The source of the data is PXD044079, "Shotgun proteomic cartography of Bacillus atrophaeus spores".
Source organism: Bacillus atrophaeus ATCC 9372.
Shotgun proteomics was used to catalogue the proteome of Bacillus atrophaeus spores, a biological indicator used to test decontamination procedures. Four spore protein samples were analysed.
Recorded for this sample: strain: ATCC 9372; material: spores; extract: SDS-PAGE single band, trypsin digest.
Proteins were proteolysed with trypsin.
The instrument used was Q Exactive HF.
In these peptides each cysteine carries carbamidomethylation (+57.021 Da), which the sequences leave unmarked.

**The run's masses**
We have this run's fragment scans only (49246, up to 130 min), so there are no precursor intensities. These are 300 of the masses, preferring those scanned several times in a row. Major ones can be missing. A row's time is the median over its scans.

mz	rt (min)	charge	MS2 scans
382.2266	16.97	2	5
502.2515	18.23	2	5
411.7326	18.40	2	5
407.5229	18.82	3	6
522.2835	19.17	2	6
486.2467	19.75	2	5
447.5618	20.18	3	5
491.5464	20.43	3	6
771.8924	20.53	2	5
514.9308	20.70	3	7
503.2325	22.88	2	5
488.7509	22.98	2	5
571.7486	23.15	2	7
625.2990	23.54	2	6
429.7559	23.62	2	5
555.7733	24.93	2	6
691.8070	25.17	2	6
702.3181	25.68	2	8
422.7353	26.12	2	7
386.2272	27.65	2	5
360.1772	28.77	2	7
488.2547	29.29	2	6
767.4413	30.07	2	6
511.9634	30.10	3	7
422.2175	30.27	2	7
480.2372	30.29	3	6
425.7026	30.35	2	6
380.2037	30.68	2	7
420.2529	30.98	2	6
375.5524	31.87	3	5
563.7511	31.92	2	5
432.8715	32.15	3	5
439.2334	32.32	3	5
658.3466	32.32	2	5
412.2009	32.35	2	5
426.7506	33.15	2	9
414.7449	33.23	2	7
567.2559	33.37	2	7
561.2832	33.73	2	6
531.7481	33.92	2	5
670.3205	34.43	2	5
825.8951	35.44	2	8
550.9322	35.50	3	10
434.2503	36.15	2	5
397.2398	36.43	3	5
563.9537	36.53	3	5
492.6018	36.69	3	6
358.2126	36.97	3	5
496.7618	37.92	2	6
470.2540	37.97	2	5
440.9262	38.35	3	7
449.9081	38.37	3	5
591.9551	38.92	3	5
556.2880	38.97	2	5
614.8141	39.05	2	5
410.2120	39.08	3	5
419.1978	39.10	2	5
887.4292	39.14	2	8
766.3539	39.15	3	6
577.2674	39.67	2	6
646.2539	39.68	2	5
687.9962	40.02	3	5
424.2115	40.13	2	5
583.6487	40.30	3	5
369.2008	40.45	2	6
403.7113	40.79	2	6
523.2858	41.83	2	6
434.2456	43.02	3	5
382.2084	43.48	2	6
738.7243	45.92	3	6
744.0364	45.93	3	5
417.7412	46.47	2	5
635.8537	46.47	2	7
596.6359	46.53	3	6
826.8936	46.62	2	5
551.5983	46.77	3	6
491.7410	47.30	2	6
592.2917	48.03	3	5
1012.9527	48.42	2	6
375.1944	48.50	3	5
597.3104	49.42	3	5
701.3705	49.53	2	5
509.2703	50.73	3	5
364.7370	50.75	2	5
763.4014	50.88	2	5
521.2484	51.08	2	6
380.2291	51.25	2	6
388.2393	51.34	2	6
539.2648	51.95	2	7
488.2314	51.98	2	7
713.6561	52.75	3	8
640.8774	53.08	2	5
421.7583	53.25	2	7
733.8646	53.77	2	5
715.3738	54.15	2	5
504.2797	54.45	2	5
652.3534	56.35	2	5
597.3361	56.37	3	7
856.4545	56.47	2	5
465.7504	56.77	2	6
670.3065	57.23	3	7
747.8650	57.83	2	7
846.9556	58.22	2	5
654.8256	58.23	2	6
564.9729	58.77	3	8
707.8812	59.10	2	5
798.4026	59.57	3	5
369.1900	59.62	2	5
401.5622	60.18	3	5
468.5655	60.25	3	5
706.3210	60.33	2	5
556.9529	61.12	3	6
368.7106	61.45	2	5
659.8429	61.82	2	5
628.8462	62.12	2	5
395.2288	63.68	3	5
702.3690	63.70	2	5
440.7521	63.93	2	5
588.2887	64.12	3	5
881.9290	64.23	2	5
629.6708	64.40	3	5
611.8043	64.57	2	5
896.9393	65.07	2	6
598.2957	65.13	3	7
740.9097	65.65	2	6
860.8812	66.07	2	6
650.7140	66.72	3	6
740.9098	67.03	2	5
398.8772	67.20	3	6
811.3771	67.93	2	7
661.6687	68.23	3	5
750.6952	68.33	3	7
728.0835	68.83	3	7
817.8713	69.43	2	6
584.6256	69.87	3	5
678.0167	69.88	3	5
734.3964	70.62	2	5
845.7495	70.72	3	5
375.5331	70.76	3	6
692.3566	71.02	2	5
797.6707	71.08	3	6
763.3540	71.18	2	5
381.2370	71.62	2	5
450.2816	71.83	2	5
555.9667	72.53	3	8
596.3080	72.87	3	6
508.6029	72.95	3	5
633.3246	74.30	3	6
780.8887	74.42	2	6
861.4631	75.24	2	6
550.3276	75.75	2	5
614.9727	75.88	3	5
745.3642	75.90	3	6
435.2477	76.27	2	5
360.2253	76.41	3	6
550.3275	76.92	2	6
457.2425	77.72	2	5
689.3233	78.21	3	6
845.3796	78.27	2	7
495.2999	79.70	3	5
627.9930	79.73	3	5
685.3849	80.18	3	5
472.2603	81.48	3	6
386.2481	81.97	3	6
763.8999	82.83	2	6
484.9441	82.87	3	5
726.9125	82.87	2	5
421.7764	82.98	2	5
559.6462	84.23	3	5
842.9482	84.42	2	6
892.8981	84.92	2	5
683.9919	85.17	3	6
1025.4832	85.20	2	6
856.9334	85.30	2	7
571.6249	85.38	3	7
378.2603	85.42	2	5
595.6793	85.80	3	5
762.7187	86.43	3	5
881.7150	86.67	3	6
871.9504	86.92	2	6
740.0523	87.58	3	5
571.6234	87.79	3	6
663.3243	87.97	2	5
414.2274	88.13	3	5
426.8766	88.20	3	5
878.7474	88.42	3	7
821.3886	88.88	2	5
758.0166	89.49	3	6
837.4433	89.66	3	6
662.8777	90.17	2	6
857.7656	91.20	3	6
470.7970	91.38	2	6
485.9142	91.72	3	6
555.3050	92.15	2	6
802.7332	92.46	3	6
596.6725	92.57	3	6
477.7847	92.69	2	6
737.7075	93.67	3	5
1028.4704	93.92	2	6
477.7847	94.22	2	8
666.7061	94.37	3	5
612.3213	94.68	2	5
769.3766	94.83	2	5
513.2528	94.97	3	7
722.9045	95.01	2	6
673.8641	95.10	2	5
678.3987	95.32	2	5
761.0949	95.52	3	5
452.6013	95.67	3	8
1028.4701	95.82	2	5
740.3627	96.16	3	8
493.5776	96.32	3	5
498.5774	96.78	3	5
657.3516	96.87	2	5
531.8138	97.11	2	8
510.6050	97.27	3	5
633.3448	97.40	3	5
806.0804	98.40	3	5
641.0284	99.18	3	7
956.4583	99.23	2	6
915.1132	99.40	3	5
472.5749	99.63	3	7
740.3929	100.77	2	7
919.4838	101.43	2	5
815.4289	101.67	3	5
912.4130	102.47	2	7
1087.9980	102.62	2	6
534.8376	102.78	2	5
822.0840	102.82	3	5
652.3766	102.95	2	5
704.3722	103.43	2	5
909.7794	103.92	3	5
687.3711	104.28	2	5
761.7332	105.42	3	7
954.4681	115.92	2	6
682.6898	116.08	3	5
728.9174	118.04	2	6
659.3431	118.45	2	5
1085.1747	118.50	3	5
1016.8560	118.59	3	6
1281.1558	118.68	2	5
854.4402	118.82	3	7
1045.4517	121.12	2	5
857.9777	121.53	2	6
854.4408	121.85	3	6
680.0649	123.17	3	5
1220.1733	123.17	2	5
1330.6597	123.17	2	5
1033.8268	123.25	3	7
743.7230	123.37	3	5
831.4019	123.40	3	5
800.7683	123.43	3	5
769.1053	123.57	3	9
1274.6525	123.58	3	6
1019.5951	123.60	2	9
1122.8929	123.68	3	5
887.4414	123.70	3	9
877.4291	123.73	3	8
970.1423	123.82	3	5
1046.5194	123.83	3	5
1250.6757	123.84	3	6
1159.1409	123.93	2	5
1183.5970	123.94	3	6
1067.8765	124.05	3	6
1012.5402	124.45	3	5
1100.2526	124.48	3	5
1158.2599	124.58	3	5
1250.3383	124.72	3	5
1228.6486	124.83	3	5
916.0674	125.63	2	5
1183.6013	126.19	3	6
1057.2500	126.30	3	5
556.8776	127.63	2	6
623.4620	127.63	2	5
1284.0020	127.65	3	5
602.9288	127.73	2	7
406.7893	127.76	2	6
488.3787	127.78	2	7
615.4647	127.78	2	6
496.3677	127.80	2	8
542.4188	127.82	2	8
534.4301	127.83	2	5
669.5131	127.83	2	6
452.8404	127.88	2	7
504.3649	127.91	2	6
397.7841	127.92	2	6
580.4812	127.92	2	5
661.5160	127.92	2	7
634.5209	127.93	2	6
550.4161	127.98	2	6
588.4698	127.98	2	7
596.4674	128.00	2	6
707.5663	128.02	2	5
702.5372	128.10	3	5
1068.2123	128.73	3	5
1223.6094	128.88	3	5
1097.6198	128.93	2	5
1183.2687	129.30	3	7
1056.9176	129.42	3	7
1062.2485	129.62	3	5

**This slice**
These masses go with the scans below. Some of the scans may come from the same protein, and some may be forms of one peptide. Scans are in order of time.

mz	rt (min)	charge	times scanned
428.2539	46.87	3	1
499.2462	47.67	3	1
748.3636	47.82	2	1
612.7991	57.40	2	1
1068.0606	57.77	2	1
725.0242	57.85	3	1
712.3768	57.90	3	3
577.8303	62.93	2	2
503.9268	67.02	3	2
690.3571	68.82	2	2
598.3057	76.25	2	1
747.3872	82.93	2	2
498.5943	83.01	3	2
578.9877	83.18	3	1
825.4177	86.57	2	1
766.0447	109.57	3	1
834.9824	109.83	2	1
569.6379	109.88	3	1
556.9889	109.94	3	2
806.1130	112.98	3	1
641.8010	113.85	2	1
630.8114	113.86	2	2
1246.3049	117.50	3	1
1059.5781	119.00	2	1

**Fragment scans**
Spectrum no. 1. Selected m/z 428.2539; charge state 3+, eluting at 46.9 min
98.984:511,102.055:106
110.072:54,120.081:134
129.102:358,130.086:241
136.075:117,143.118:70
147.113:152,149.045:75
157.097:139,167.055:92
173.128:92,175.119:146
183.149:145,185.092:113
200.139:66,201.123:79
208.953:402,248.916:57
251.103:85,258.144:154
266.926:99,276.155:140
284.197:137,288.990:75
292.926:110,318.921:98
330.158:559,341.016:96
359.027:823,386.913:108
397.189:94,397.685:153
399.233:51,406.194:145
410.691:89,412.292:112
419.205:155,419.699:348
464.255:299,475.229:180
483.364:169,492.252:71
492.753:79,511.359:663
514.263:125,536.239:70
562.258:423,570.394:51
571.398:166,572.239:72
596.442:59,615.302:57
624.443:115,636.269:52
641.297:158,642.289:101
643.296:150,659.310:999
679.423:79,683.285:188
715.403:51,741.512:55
Explained peaks:
175.12	y1
475.23	y4
562.26	y5
659.31	y6
330.16	y6++
412.29	b4
511.36	b5
624.44	b6
641.30	y6-H2O
642.29	y6-NH3
483.36	a5
284.20	internal-VLA
102.06	immonium E
Proposed peptides:
* KVLAVIPSNGER (99%)
Protein: Cysteine synthase (BATR1942_18975, A0ABN3ZKM5)

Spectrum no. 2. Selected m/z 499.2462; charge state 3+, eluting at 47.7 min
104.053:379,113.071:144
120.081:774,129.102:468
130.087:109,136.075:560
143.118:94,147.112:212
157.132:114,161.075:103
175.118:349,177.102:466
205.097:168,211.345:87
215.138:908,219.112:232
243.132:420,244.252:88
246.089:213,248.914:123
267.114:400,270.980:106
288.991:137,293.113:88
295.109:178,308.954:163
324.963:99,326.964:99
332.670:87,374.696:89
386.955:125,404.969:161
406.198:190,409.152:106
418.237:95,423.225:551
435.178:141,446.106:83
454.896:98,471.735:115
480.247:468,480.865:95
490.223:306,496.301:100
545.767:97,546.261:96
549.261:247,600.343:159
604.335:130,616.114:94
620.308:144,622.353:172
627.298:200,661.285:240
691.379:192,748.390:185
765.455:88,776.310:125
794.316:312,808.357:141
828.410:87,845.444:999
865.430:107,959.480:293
Explained peaks:
175.12	y1
418.24	y3
604.34	y5
691.38	y6
748.39	y7
374.70	y7++
845.44	y8
423.23	y8++
959.48	y9
480.25	y9++
545.77	y10++
627.30	y11++
243.13	b2
406.20	b3
828.41	y8-NH3
471.74	y9-NH3++
215.14	a2
246.09	internal-MN
267.11	internal-YM-CO
293.11	internal-EY
295.11	internal-YM
409.15	internal-YMN
104.05	immonium M
136.08	immonium Y
Proposed peptides:
* LEYMNPGSSVKDR (99%)
Protein: Cysteine synthase (BATR1942_18975, A0ABN3ZKM5)

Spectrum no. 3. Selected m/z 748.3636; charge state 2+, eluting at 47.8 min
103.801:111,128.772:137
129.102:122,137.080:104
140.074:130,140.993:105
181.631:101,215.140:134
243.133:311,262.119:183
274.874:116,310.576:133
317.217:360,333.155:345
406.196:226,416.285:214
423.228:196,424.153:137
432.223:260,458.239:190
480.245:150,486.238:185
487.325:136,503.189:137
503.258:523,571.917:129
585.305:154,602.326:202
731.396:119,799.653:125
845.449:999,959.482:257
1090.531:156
Same neutral mass as scan 2, at another charge and at about the same time. The peaks in common include that scan's b2, b3, y8, y8++, y9 and y9++.
Explained peaks:
845.45	y8
423.23	y8++
959.48	y9
480.25	y9++
1090.53	y10
243.13	b2
406.20	b3
215.14	a2
424.15	internal-EYM
Proposed peptides:
* LEYMNPGSSVKDR (90%)
Protein: Cysteine synthase (BATR1942_18975, A0ABN3ZKM5)

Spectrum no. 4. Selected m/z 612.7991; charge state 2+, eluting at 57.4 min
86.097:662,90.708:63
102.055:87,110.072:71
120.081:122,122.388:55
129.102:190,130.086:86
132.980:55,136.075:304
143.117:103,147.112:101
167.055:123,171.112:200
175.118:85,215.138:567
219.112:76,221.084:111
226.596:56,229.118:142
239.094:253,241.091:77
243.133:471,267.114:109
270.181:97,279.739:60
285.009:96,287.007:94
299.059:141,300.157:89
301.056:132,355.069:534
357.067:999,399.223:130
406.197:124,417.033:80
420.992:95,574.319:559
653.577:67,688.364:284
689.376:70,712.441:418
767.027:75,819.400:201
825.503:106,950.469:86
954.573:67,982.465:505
Compared with scan 3, this peptide measures about 271.13 Da lighter. Shared peaks include that scan's b2 and b3. Shifted by that mass: scan 3's y8 to 574.32 (y6 here), y9 to 688.36 (y7 here), y10 to 819.40 (y8 here).
Explained peaks:
147.11	y1
574.32	y6
688.36	y7
819.40	y8
982.47	y9
243.13	b2
406.20	b3
129.10	y1-H2O
130.09	y1-NH3
215.14	a2
86.10	immonium L/I
102.06	immonium E
136.08	immonium Y
Proposed peptides:
* LEYMNPGSSVK (99%)
Protein: Cysteine synthase (BATR1942_18975, A0ABN3ZKM5)

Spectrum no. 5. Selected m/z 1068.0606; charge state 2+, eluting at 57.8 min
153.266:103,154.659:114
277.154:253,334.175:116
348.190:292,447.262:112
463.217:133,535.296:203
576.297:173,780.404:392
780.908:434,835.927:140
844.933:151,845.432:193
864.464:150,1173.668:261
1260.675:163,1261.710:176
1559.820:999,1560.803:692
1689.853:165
Explained peaks:
535.30	y5
864.46	y9
1173.67	y12
1559.82	y16
780.40	y16++
844.93	y17++
277.15	b2
348.19	b3
447.26	b4
576.30	b5
835.93	y17-H2O++
334.18	internal-YAV
463.22	internal-YAVE
780.91	y16++ M+1
845.43	y17++ M+1
Proposed peptides:
* IYAVEPSDSPVLSGGKPGPHK (90%)
Protein: Cysteine synthase (BATR1942_18975, A0ABN3ZKM5)

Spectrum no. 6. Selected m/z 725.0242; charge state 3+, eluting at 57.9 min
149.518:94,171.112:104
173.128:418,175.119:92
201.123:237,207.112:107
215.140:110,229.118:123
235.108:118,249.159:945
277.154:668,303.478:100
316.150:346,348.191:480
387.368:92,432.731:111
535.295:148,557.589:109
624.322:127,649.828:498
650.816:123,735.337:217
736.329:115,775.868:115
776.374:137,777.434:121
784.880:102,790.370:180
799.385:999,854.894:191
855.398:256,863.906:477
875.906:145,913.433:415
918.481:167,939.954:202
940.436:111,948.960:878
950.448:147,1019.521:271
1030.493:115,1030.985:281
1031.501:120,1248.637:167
Explained peaks:
535.30	y5
777.43	y8
799.39	y16++
863.91	y17++
913.43	y18++
948.96	y19++
1030.49	y20++
277.15	b2
348.19	b3
854.89	y17-H2O++
855.40	y17-NH3++
939.95	y19-H2O++
940.44	y19-NH3++
249.16	a2
171.11	internal-AV
173.13	internal-LS-CO
201.12	internal-LS
207.11	internal-YA-CO
229.12	internal-VE
235.11	internal-YA
1030.99	y20++ M+1
Proposed peptides:
* IYAVEPSDSPVLSGGKPGPHK with a calcium ion in place of two protons (+37.947 Da) (unlocalised) (40%)
Protein: Cysteine synthase (BATR1942_18975, A0ABN3ZKM5), if the peptide is right

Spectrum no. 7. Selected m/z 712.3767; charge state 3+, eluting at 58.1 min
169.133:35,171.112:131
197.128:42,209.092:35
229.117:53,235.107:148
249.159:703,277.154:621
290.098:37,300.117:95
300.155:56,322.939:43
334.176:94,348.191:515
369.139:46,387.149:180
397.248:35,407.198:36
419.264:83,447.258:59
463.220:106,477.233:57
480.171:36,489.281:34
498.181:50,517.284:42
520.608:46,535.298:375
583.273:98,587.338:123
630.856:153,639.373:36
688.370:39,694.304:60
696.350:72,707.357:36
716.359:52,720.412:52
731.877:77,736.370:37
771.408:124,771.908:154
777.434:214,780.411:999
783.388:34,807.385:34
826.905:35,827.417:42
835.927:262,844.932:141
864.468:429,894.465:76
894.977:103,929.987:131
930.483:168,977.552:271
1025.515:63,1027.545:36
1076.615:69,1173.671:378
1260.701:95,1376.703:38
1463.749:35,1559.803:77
The same neutral mass as scan 5, in a different charge state and at about the same time. The peaks in common include that scan's b3, b4, y5, y9, y12, y16, y16++ and y17++.
Explained peaks:
535.30	y5
720.41	y7
777.43	y8
864.47	y9
977.55	y10
489.28	y10++
1076.62	y11
1173.67	y12
587.34	y12++
1260.70	y13
630.86	y13++
688.37	y14++
731.88	y15++
1559.80	y16
780.41	y16++
844.93	y17++
894.47	y18++
929.99	y19++
277.15	b2
348.19	b3
447.26	b4
771.41	y16-H2O++
835.93	y17-H2O++
249.16	a2
419.26	a4
169.13	internal-PV-CO
171.11	internal-AV
197.13	internal-PV
229.12	internal-VE
235.11	internal-YA
290.10	internal-SDS
300.12	internal-PSD
300.16	internal-AVE
334.18	internal-YAV
387.15	internal-PSDS
463.22	internal-YAVE
583.27	internal-PSDSPV
771.91	y16-H2O++ M+1
930.48	y19++ M+1
Proposed peptides:
* IYAVEPSDSPVLSGGKPGPHK (99%)
Protein: Cysteine synthase (BATR1942_18975, A0ABN3ZKM5)

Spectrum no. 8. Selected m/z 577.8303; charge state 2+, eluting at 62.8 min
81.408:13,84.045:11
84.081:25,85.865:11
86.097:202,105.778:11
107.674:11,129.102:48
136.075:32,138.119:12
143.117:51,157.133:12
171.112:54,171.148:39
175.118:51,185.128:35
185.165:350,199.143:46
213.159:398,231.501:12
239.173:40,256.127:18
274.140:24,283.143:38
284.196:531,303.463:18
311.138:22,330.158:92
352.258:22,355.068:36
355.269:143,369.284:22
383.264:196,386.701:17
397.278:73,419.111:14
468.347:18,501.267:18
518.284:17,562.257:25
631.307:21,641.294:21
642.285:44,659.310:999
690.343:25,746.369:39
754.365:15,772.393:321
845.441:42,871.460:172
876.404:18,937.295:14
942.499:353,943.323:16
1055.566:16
Compared with scan 1, this peptide measures about 128.09 Da lighter. The peaks in common include that scan's y1, y5, y6 and y6++. Moved by the same mass: that scan's b4 to 284.20 (b3 here), b5 to 383.26 (b4 here).
Explained peaks:
175.12	y1
562.26	y5
659.31	y6
330.16	y6++
772.39	y7
386.70	y7++
871.46	y8
942.50	y9
213.16	b2
284.20	b3
383.26	b4
641.29	y6-H2O
642.29	y6-NH3
185.17	a2
355.27	a4
143.12	internal-AV-CO
157.13	internal-LA-CO
171.11	internal-AV
185.13	internal-LA
397.28	internal-LAVI
84.05	immonium E-H2O
86.10	immonium L/I
Proposed peptides:
* VLAVIPSNGER (99%)
Protein: Cysteine synthase (BATR1942_18975, A0ABN3ZKM5)

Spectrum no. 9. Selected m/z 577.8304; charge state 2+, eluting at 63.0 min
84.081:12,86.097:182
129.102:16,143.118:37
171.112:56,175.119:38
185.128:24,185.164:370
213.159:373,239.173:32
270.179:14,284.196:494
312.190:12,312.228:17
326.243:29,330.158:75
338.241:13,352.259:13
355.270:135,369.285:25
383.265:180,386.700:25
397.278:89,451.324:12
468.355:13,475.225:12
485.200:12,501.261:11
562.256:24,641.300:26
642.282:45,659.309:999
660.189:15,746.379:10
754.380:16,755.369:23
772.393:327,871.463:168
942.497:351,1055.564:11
The same precursor as scan 8 and at about the same time. The peaks in common include that scan's y1, y5, y6, y6++, y7, y7++, y8 and y9.
Explained peaks:
175.12	y1
475.23	y4
562.26	y5
659.31	y6
330.16	y6++
772.39	y7
386.70	y7++
871.46	y8
942.50	y9
213.16	b2
284.20	b3
383.27	b4
641.30	y6-H2O
642.28	y6-NH3
754.38	y7-H2O
755.37	y7-NH3
185.16	a2
355.27	a4
143.12	internal-AV-CO
171.11	internal-AV
185.13	internal-LA
397.28	internal-LAVI
485.20	internal-PSNGE
86.10	immonium L/I
Proposed peptides:
* VLAVIPSNGER (99%)
Protein: Cysteine synthase (BATR1942_18975, A0ABN3ZKM5)

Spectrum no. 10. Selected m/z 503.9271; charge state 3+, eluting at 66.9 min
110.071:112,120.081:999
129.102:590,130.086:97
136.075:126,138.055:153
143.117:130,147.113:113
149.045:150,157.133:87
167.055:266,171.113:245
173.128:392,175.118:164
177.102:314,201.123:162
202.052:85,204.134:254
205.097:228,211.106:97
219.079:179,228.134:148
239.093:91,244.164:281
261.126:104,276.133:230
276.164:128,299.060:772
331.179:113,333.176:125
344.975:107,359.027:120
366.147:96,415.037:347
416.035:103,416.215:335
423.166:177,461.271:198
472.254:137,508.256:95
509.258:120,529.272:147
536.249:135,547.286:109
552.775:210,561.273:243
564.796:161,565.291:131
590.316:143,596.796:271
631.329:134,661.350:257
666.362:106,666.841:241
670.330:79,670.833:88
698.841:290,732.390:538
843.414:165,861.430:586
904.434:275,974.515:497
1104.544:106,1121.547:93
Explained peaks:
147.11	y1
204.13	y2
333.18	y3
461.27	y4
590.32	y5
661.35	y6
331.18	y6++
732.39	y7
861.43	y8
974.52	y9
1121.55	y10
561.27	y10++
596.80	y11++
670.33	y12++
698.84	y13++
171.11	b2
536.25	b5
129.10	y1-H2O
130.09	y1-NH3
843.41	y8-H2O
564.80	y11-CH4SO++
666.84	y13-CH4SO++
472.25	b5-CH4SO
631.33	b6-H2O
143.12	a2
508.26	a5
177.10	internal-GF-CO
205.10	internal-GF
219.08	internal-AM[Oxidation]
261.13	internal-M[Oxidation]I
276.13	internal-GFA
366.15	internal-FAM[Oxidation]
423.17	internal-GFAM[Oxidation]
120.08	immonium F
670.83	y12++ M+1
Proposed peptides:
* IGFAM[Oxidation]IEAAEKEGK (99%)
Protein: Cysteine synthase (BATR1942_18975, A0ABN3ZKM5)

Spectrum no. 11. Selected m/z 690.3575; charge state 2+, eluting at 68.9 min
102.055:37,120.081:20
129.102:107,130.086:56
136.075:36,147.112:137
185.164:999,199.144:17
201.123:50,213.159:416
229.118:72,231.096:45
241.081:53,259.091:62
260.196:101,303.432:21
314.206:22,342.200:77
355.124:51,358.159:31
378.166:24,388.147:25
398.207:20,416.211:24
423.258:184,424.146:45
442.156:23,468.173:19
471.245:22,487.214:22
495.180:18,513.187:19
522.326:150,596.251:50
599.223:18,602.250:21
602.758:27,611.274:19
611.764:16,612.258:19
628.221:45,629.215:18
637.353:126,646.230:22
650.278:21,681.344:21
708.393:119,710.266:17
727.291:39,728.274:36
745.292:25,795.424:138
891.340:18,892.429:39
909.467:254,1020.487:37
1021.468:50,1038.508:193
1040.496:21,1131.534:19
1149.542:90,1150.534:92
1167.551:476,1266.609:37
Explained peaks:
147.11	y1
260.20	y2
423.26	y3
522.33	y4
637.35	y5
708.39	y6
795.42	y7
909.47	y8
1038.51	y9
1167.55	y10
1266.61	y11
213.16	b2
342.20	b3
471.25	b4
129.10	y1-H2O
130.09	y1-NH3
892.43	y8-NH3
1020.49	y9-H2O
1149.54	y10-H2O
1150.53	y10-NH3
185.16	a2
314.21	a3
681.34	p-H2O++
201.12	internal-VE-CO
229.12	internal-VE
231.10	internal-EE-CO
241.08	internal-EE-H2O
259.09	internal-EE
358.16	internal-VEE
378.17	internal-DVY
388.15	internal-NSAD
102.06	immonium E
136.08	immonium Y
Proposed peptides:
* LVEENSADVYLK (99%)
Protein: Cysteine synthase (BATR1942_18975, A0ABN3ZKM5)

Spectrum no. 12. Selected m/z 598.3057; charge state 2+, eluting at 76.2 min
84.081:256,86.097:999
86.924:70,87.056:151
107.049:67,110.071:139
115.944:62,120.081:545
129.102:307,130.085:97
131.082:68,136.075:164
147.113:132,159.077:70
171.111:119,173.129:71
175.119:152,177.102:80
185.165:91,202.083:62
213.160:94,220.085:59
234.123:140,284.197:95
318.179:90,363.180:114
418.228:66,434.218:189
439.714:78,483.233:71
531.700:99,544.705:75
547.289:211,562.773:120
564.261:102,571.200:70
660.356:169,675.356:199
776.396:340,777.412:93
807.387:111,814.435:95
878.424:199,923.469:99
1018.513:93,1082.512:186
Relative to scan 10, the neutral mass is about 314.16 Da lighter. Recurring here: that scan's b2 and y1. Moved by the same mass, divided by the ion's charge: scan 10's y7 to 418.23 (y4 here), y9 to 660.36 (y6 here), y10 to 807.39 (y7 here), y11++ to 439.71 (y8++ here).
Explained peaks:
147.11	y1
418.23	y4
660.36	y6
807.39	y7
878.42	y8
439.71	y8++
1082.51	y10
171.11	b2
318.18	b3
129.10	y1-H2O
130.09	y1-NH3
1018.51	y10-CH4SO
84.08	immonium K-NH3
86.10	immonium L/I
120.08	immonium F
Proposed peptides:
* IGFAM[Oxidation]IEAAEK (99%)
Protein: Cysteine synthase (BATR1942_18975, A0ABN3ZKM5)

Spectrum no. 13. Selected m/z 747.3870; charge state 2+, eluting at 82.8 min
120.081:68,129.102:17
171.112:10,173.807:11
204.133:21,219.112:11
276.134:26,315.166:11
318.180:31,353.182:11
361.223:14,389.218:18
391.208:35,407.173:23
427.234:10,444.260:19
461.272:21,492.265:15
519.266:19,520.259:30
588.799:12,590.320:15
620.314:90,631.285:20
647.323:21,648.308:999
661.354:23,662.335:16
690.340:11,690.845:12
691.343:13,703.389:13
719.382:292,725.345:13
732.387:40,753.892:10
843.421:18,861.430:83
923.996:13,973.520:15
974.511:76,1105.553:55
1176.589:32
Relative to scan 10, this peptide measures about 16.00 Da lighter. The peaks in common include that scan's b2, y2, y4, y5, y6, y7, y8 and y9. Shifted by that mass, divided by the ion's charge: that scan's b5 to 520.26, y10 to 1105.55, y11++ to 588.80, y12++ to 662.34, y13++ to 690.85.
Explained peaks:
204.13	y2
461.27	y4
590.32	y5
661.35	y6
732.39	y7
861.43	y8
974.51	y9
1105.55	y10
1176.59	y11
588.80	y11++
662.34	y12++
690.85	y13++
171.11	b2
318.18	b3
389.22	b4
520.26	b5
129.10	y1-H2O
315.17	y3-H2O
843.42	y8-H2O
361.22	a4
492.27	a5
276.13	internal-GFA
407.17	internal-GFAM
120.08	immonium F
691.34	y13++ M+1
Proposed peptides:
* IGFAMIEAAEKEGK (99%)
Protein: Cysteine synthase (BATR1942_18975, A0ABN3ZKM5)

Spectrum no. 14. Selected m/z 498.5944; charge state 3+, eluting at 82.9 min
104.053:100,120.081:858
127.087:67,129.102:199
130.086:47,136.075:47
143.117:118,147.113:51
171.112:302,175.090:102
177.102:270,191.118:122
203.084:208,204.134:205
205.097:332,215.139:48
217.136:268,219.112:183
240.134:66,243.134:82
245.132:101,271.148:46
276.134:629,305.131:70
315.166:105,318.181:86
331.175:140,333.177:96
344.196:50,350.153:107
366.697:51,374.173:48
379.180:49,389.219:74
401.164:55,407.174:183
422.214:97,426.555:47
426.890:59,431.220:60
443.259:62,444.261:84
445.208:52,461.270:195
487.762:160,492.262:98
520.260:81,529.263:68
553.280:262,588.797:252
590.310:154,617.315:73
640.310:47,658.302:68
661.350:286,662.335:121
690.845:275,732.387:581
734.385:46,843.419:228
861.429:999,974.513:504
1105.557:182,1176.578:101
The same neutral mass as scan 13, in a different charge state and at about the same time. Recurring here: scan 13's y6, y7, y8, y9, y10, y11++, y12++ and y13++.
Explained peaks:
147.11	y1
204.13	y2
333.18	y3
461.27	y4
590.31	y5
661.35	y6
331.18	y6++
732.39	y7
366.70	y7++
861.43	y8
431.22	y8++
974.51	y9
487.76	y9++
1105.56	y10
553.28	y10++
588.80	y11++
662.34	y12++
690.85	y13++
171.11	b2
318.18	b3
389.22	b4
520.26	b5
129.10	y1-H2O
130.09	y1-NH3
315.17	y3-H2O
443.26	y4-H2O
843.42	y8-H2O
422.21	y8-H2O++
143.12	a2
492.26	a5
175.09	internal-AM-CO
177.10	internal-GF-CO
191.12	internal-FA-CO
203.08	internal-AM
205.10	internal-GF
215.14	internal-IE-CO
217.14	internal-MI-CO
219.11	internal-FA
243.13	internal-IE
245.13	internal-MI
276.13	internal-GFA
350.15	internal-FAM
374.17	internal-MIE
401.16	internal-EAAE
407.17	internal-GFAM
445.21	internal-AMIE
104.05	immonium M
120.08	immonium F
Proposed peptides:
* IGFAMIEAAEKEGK (99%)
Protein: Cysteine synthase (BATR1942_18975, A0ABN3ZKM5)

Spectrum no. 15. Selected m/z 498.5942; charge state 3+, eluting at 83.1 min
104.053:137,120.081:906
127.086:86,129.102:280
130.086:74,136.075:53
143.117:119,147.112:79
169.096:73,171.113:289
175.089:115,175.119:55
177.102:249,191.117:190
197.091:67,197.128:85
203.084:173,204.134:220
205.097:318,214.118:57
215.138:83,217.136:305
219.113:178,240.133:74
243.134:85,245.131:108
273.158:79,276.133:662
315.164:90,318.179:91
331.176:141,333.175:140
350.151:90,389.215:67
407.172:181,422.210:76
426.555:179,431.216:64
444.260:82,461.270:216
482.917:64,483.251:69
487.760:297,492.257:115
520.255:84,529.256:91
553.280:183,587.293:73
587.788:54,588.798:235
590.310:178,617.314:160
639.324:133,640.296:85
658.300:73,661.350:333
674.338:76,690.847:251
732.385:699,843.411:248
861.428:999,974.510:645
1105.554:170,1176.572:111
Same precursor as scan 14 and at about the same time. Shared peaks include scan 14's y8, y8++, y9, y9++, y10, y10++, y11++ and y13++.
Explained peaks:
147.11	y1
204.13	y2
333.18	y3
461.27	y4
590.31	y5
661.35	y6
331.18	y6++
732.39	y7
861.43	y8
431.22	y8++
974.51	y9
487.76	y9++
1105.55	y10
553.28	y10++
1176.57	y11
588.80	y11++
690.85	y13++
171.11	b2
318.18	b3
389.22	b4
520.26	b5
674.34	b13++
129.10	y1-H2O
130.09	y1-NH3
315.16	y3-H2O
843.41	y8-H2O
422.21	y8-H2O++
143.12	a2
175.09	internal-AM-CO
177.10	internal-GF-CO
191.12	internal-FA-CO
203.08	internal-AM
205.10	internal-GF
215.14	internal-IE-CO
217.14	internal-MI-CO
219.11	internal-FA
243.13	internal-IE
245.13	internal-MI
276.13	internal-GFA
350.15	internal-FAM
407.17	internal-GFAM
104.05	immonium M
120.08	immonium F
Proposed peptides:
* IGFAMIEAAEKEGK (99%)
Protein: Cysteine synthase (BATR1942_18975, A0ABN3ZKM5)

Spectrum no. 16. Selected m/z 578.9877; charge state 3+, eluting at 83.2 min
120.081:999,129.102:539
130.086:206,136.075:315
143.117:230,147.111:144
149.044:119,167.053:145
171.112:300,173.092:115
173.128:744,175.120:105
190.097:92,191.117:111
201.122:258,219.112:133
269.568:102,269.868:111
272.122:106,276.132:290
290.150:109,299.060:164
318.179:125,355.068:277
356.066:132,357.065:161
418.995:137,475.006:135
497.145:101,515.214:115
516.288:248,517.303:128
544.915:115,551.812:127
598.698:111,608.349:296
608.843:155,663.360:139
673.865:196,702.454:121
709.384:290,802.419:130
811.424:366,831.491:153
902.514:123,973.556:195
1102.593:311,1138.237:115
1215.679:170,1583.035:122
Relative to scan 14, this peptide measures about 241.18 Da heavier. Shared peaks include that scan's b2, b3 and y1. Moved by the same mass: that scan's y4 to 702.45 (y6 here), y5 to 831.49 (y7 here), y6 to 902.51 (y8 here), y7 to 973.56 (y9 here), y8 to 1102.59 (y10 here).
Explained peaks:
147.11	y1
702.45	y6
831.49	y7
902.51	y8
973.56	y9
1102.59	y10
551.81	y10++
1215.68	y11
608.35	y11++
673.87	y12++
709.38	y13++
811.42	y15++
171.11	b2
318.18	b3
129.10	y1-H2O
130.09	y1-NH3
802.42	y15-H2O++
143.12	a2
191.12	internal-FA-CO
219.11	internal-FA
272.12	internal-EAA
276.13	internal-GFA
120.08	immonium F
Proposed peptides:
* IGFAMIEAAEKEGKLK (99%)
Protein: Cysteine synthase (BATR1942_18975, A0ABN3ZKM5)

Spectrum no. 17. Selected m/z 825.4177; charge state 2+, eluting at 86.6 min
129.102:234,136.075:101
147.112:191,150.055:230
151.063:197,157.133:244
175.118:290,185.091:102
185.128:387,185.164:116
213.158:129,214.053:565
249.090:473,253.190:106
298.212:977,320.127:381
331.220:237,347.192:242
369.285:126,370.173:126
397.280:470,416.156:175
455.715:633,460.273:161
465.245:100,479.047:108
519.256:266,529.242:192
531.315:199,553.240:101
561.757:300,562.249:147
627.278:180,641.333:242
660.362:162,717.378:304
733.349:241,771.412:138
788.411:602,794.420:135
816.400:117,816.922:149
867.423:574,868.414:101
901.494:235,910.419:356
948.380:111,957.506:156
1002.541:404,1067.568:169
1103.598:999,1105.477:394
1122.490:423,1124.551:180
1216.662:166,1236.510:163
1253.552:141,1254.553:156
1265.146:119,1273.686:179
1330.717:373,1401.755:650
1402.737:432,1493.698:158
Explained peaks:
147.11	y1
347.19	y3
460.27	y4
531.32	y5
660.36	y6
717.38	y7
788.41	y8
901.49	y9
1002.54	y10
1103.60	y11
1216.66	y12
1273.69	y13
1330.72	y14
1401.76	y15
249.09	b2
320.13	b3
129.10	y1-H2O
185.09	b2-CH4SO
370.17	b5-CH4SO
416.16	b5-H2O
529.24	b6-H2O
816.92	p-NH3++
Proposed peptides:
* TM[Oxidation]AGGITTIAGEAIAEK (90%)
* AILVMPDTMSMERR (5%)
More than one peptide fits the precursor and some of the fragments.
Protein: Glycerol dehydrogenase (gldA, A0ABM5LTC0)

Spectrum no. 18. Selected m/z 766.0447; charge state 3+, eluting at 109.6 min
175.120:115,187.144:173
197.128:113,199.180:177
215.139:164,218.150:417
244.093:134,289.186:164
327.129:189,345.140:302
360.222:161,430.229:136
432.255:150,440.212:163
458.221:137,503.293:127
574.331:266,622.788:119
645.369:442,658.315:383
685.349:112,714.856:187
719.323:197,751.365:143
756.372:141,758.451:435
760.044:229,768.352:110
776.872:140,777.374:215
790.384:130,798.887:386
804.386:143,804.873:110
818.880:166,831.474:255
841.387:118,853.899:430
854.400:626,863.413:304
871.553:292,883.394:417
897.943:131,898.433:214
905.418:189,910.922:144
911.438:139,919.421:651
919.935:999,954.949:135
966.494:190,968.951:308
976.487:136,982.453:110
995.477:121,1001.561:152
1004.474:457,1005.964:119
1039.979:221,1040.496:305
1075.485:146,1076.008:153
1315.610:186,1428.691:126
Explained peaks:
218.15	y2
289.19	y3
360.22	y4
831.47	y9
1001.56	y11
863.41	y18++
919.94	y19++
976.49	y20++
244.09	b3
345.14	b4
458.22	b5
854.40	y18-H2O++
911.44	y19-NH3++
1076.01	y22-NH3++
327.13	b4-H2O
440.21	b5-H2O
430.23	a5
760.04	p-H2O+++
Proposed peptides:
* AGDTIIEPTSGNTGIGLAMVAAAK, carrying a calcium ion in place of two protons (+37.947 Da) at an undetermined site (40%)
Protein: Cysteine synthase (BATR1942_18975, A0ABN3ZKM5), if the peptide is right

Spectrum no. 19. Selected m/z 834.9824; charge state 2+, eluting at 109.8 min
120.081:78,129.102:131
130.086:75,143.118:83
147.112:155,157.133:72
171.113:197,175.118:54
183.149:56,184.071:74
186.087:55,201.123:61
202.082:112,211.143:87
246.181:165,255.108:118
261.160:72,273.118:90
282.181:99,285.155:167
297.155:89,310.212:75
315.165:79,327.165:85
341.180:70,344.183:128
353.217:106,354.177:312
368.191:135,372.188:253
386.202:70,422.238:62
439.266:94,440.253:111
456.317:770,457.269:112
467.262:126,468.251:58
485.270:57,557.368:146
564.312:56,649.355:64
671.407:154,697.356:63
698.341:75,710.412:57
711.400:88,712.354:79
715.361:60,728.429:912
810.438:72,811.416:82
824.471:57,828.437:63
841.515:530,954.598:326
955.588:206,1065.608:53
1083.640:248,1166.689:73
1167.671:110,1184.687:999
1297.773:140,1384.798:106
Explained peaks:
147.11	y1
246.18	y2
456.32	y4
557.37	y5
671.41	y6
728.43	y7
841.52	y8
954.60	y9
1083.64	y10
1184.69	y11
1297.77	y12
1384.80	y13
171.11	b2
285.16	b3
372.19	b4
485.27	b5
715.36	b7
828.44	b8
129.10	y1-H2O
130.09	y1-NH3
710.41	y7-H2O
711.40	y7-NH3
1167.67	y11-NH3
354.18	b4-H2O
467.26	b5-H2O
697.36	b7-H2O
698.34	b7-NH3
810.44	b8-H2O
811.42	b8-NH3
143.12	a2
183.15	internal-PI-CO
184.07	internal-NS-H2O
186.09	internal-AN
201.12	internal-SI
202.08	internal-NS
211.14	internal-PI
255.11	internal-ANS-H2O
273.12	internal-ANS
297.16	internal-NSI-H2O
310.21	internal-PIV
315.17	internal-NSI
344.18	internal-ITE
386.20	internal-ANSI
Proposed peptides:
* VANSITELIGNTPIVK (99%)
Protein: Cysteine synthase (BATR1942_18975, A0ABN3ZKM5)

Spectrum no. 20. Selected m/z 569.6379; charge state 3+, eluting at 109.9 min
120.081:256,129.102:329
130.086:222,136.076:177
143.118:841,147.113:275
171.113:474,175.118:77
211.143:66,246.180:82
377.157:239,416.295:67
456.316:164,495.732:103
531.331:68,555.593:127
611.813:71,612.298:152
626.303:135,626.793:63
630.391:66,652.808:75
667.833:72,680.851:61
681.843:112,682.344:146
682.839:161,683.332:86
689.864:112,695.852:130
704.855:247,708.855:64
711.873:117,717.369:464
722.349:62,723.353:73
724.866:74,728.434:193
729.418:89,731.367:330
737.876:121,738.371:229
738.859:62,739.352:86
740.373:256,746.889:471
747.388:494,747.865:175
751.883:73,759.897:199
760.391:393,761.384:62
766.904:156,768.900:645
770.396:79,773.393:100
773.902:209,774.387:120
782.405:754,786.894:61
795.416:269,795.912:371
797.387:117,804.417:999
Against scan 19, this peptide measures about 37.94 Da heavier. The peaks in common include that scan's b2, y1, y2, y4 and y7.
Explained peaks:
147.11	y1
246.18	y2
456.32	y4
728.43	y7
611.81	y11++
711.87	y13++
768.90	y14++
804.42	y15++
171.11	b2
129.10	y1-H2O
130.09	y1-NH3
759.90	y14-H2O++
760.39	y14-NH3++
795.42	y15-H2O++
795.91	y15-NH3++
143.12	a2
211.14	internal-PI
Proposed peptides:
* VANSITELIGNTPIVK with a calcium ion in place of two protons (+37.947 Da) (unlocalised) (90%)
Protein: Cysteine synthase (BATR1942_18975, A0ABN3ZKM5)

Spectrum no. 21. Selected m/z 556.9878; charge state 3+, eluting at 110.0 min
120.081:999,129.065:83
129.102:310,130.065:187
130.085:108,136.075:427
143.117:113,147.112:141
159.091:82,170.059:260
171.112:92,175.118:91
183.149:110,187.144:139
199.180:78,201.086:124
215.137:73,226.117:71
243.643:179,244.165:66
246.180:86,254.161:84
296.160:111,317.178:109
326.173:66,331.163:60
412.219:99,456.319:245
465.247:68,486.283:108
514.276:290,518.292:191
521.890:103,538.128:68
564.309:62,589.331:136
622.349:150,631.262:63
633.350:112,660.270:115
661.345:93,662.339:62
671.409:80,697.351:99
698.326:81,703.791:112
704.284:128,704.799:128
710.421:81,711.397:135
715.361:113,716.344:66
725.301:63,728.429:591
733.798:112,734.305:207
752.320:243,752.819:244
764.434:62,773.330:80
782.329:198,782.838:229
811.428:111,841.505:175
Same neutral mass as scan 19, at another charge and at about the same time. Shared peaks include scan 19's b2, b7, y1, y2, y4, y6, y7 and y8.
Explained peaks:
147.11	y1
246.18	y2
456.32	y4
671.41	y6
728.43	y7
841.51	y8
171.11	b2
715.36	b7
129.10	y1-H2O
130.09	y1-NH3
710.42	y7-H2O
711.40	y7-NH3
697.35	b7-H2O
698.33	b7-NH3
143.12	a2
Proposed peptides:
* VANSITELIGNTPIVK (99%)
Protein: Cysteine synthase (BATR1942_18975, A0ABN3ZKM5)

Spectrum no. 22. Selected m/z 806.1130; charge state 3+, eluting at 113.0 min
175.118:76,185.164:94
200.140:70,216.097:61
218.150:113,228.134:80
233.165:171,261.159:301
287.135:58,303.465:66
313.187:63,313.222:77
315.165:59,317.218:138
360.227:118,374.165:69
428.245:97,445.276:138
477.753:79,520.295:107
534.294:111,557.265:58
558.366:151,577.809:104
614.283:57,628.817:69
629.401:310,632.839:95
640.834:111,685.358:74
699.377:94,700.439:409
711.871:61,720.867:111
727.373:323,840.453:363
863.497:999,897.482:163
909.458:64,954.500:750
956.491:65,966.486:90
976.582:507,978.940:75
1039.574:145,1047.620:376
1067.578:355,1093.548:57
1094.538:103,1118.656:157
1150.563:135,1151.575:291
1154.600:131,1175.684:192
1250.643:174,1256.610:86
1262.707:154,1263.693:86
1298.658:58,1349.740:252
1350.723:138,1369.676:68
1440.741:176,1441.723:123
Explained peaks:
218.15	y2
317.22	y3
445.28	y4
558.37	y5
629.40	y6
700.44	y7
863.50	y8
976.58	y9
1047.62	y10
1118.66	y11
1175.68	y12
1262.71	y13
1349.74	y14
557.27	b5
614.28	b6
727.37	b7
840.45	b8
897.48	b9
954.50	b10
477.75	b10++
1067.58	b11
534.29	b11++
1154.60	b12
577.81	b12++
1298.66	b14
685.36	b15++
1440.74	b16
720.87	b16++
200.14	y2-H2O
428.25	y4-NH3
640.83	b14-H2O++
711.87	b16-H2O++
699.38	a7
216.10	internal-SGA
228.13	internal-QV
287.14	internal-SGAA
313.19	internal-ALQ
315.17	internal-GGIS
Proposed peptides:
* AAREEGILGGISSGAAIYAALQVAK (99%)
Protein: Cysteine synthase (BATR1942_18975, A0ABN3ZKM5)

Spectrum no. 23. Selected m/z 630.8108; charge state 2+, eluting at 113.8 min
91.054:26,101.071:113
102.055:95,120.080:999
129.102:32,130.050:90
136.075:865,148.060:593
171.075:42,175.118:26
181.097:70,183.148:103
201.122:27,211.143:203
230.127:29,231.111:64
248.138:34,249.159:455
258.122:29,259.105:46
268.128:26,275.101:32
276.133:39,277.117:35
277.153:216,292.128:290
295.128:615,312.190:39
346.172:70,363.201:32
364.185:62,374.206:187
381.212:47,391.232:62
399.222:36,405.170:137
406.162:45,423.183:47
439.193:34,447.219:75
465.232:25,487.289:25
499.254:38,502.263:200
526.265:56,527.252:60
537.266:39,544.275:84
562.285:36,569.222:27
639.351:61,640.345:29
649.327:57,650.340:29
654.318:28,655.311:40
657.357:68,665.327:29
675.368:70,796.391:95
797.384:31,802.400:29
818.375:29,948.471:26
Explained peaks:
148.06	y1
295.13	y2
423.18	y3
796.39	y6
277.15	b2
364.19	b3
465.23	b4
562.29	b5
675.37	b6
130.05	y1-H2O
277.12	y2-H2O
406.16	y3-NH3
569.22	y4-NH3
346.17	b3-H2O
447.22	b4-H2O
544.28	b5-H2O
657.36	b6-H2O
948.47	b8-H2O
249.16	a2
183.15	internal-PL-CO
201.12	internal-LS
211.14	internal-PL
248.14	internal-QF-CO
276.13	internal-QF
292.13	internal-YQ
312.19	internal-TPL
374.21	internal-PLY
399.22	internal-LSTP
439.19	internal-YQF
502.26	internal-PLYQ
649.33	internal-PLYQF
101.07	immonium Q
102.06	immonium E
120.08	immonium F
136.08	immonium Y
Proposed peptides:
* YLSTPLYQFE (99%)
Protein: Cysteine synthase (BATR1942_18975, A0ABN3ZKM5)

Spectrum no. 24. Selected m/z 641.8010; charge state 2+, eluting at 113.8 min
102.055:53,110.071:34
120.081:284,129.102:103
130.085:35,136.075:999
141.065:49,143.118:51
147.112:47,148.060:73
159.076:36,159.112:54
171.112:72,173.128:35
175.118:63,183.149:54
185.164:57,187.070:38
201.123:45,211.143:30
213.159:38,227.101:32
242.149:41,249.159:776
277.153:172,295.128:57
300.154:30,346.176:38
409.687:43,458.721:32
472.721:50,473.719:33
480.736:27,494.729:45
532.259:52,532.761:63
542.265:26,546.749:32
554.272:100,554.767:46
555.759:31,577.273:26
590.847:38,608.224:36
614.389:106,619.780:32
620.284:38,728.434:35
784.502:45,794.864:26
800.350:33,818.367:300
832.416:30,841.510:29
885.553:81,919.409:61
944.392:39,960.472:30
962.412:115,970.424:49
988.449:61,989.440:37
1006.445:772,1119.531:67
Explained peaks: none
Proposed peptides: unidentified

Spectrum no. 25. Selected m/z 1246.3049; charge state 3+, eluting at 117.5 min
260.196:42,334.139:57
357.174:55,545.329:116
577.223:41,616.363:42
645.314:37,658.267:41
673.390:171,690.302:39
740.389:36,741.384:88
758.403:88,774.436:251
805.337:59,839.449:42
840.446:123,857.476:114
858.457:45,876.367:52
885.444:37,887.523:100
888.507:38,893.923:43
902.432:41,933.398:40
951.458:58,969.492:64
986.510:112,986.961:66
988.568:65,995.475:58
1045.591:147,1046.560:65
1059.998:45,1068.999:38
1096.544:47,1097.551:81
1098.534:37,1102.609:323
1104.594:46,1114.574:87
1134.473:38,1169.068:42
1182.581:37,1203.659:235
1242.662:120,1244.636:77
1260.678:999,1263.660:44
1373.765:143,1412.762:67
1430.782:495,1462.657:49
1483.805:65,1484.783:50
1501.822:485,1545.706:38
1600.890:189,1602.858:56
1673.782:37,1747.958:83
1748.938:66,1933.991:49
Explained peaks:
260.20	y2
545.33	y5
616.36	y6
673.39	y7
774.44	y8
887.52	y9
988.57	y10
1045.59	y11
1102.61	y12
1203.66	y13
1260.68	y14
1373.77	y15
1430.78	y16
1501.82	y17
1600.89	y18
1747.96	y19
645.31	b6
758.40	b7
857.48	b8
986.51	b9
1114.57	b10
902.43	b16++
995.48	b18++
1069.00	b19++
1182.58	b22++
1242.66	y14-H2O
1412.76	y16-H2O
1483.81	y17-H2O
1484.78	y17-NH3
740.39	b7-H2O
741.38	b7-NH3
840.45	b8-NH3
969.49	b9-NH3
1097.55	b10-NH3
1545.71	b14-NH3
1673.78	b15-NH3
893.92	b16-NH3++
986.96	b18-NH3++
1060.00	b19-H2O++
334.14	internal-FGE
357.17	internal-VEQ
Proposed peptides:
* QTTGKEIVEQFGEDQLDAFVAGIGTGGTITGAGEVLK (99%)
Protein: Cysteine synthase (BATR1942_18975, A0ABN3ZKM5)

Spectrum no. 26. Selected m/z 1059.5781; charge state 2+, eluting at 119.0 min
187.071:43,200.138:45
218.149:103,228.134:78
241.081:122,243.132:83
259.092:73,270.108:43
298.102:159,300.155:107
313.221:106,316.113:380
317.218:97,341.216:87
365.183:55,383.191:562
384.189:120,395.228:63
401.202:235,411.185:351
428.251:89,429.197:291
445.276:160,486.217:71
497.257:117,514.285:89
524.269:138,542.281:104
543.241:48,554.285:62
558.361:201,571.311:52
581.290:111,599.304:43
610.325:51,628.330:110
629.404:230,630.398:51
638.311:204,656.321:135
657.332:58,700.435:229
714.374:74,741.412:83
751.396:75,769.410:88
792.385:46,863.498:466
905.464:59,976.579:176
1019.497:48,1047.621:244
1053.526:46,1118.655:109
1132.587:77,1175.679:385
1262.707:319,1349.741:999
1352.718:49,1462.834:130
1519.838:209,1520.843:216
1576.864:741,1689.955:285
Against scan 22, the neutral mass is about 298.18 Da lighter. The peaks in common include that scan's y7, y8, y9, y10, y11, y12, y13 and y14. Moved by the same mass: that scan's b5 to 259.09 (b2 here), b6 to 316.11 (b3 here), b7 to 429.20 (b4 here), b8 to 542.28 (b5 here), b9 to 599.30 (b6 here).
Explained peaks:
218.15	y2
317.22	y3
445.28	y4
558.36	y5
629.40	y6
700.44	y7
863.50	y8
976.58	y9
1047.62	y10
1118.66	y11
1175.68	y12
1262.71	y13
1349.74	y14
1462.83	y15
1519.84	y16
1576.86	y17
1689.96	y18
259.09	b2
316.11	b3
429.20	b4
542.28	b5
599.30	b6
656.32	b7
769.41	b8
200.14	y2-H2O
428.25	y4-NH3
241.08	b2-H2O
298.10	b3-H2O
411.19	b4-H2O
524.27	b5-H2O
581.29	b6-H2O
638.31	b7-H2O
751.40	b8-H2O
1053.53	b12-H2O
401.20	a4
514.29	a5
571.31	a6
628.33	a7
741.41	a8
187.07	internal-EG
228.13	internal-QV
300.16	internal-EGI
341.22	internal-LQV
1520.84	y16 M+1
Proposed peptides:
* EEGILGGISSGAAIYAALQVAK (99%)
Protein: Cysteine synthase (BATR1942_18975, A0ABN3ZKM5)

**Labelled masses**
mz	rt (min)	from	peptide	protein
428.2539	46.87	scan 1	KVLAVIPSNGER	Cysteine synthase (A0ABN3ZKM5)
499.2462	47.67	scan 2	LEYMNPGSSVKDR	Cysteine synthase (A0ABN3ZKM5)
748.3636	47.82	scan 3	LEYMNPGSSVKDR	Cysteine synthase (A0ABN3ZKM5)
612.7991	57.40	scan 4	LEYMNPGSSVK	Cysteine synthase (A0ABN3ZKM5)
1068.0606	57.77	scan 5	IYAVEPSDSPVLSGGKPGPHK	Cysteine synthase (A0ABN3ZKM5)
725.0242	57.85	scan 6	IYAVEPSDSPVLSGGKPGPHK, carrying a calcium ion in place of two protons (+37.947 Da) at an undetermined site (only a guess)	Cysteine synthase (A0ABN3ZKM5), if the peptide is right
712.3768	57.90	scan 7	IYAVEPSDSPVLSGGKPGPHK	Cysteine synthase (A0ABN3ZKM5)
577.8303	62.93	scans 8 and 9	VLAVIPSNGER	Cysteine synthase (A0ABN3ZKM5)
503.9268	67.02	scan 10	IGFAM[Oxidation]IEAAEKEGK	Cysteine synthase (A0ABN3ZKM5)
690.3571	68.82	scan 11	LVEENSADVYLK	Cysteine synthase (A0ABN3ZKM5)
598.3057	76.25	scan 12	IGFAM[Oxidation]IEAAEK	Cysteine synthase (A0ABN3ZKM5)
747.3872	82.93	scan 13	IGFAMIEAAEKEGK	Cysteine synthase (A0ABN3ZKM5)
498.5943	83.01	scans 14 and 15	IGFAMIEAAEKEGK	Cysteine synthase (A0ABN3ZKM5)
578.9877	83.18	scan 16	IGFAMIEAAEKEGKLK	Cysteine synthase (A0ABN3ZKM5)
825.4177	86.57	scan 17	TM[Oxidation]AGGITTIAGEAIAEK	gldA
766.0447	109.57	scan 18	AGDTIIEPTSGNTGIGLAMVAAAK with a calcium ion in place of two protons (+37.947 Da) (unlocalised) (only a guess)	Cysteine synthase (A0ABN3ZKM5), if the peptide is right
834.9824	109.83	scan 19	VANSITELIGNTPIVK	Cysteine synthase (A0ABN3ZKM5)
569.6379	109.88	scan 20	VANSITELIGNTPIVK and a calcium ion in place of two protons (+37.947 Da), position not fixed by the fragments	Cysteine synthase (A0ABN3ZKM5)
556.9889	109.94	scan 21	VANSITELIGNTPIVK	Cysteine synthase (A0ABN3ZKM5)
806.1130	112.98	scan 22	AAREEGILGGISSGAAIYAALQVAK	Cysteine synthase (A0ABN3ZKM5)
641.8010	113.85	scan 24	unlabelled	-
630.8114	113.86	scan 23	YLSTPLYQFE	Cysteine synthase (A0ABN3ZKM5)
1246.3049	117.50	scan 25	QTTGKEIVEQFGEDQLDAFVAGIGTGGTITGAGEVLK	Cysteine synthase (A0ABN3ZKM5)
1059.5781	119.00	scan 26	EEGILGGISSGAAIYAALQVAK	Cysteine synthase (A0ABN3ZKM5)

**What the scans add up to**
- Scans 1, 2, 3, 4, 5, 7, 8, 9, 10, 11, 12, 13, 14, 15, 16, 19, 20, 21, 22, 23, 25 and 26: 14 peptides of Cysteine synthase (BATR1942_18975, A0ABN3ZKM5). These scans cover residues 4-19, 23-63, 156-192, 200-220, 256-280 and 287-308 of its 308 residues. Scans 6 and 18 may belong here too.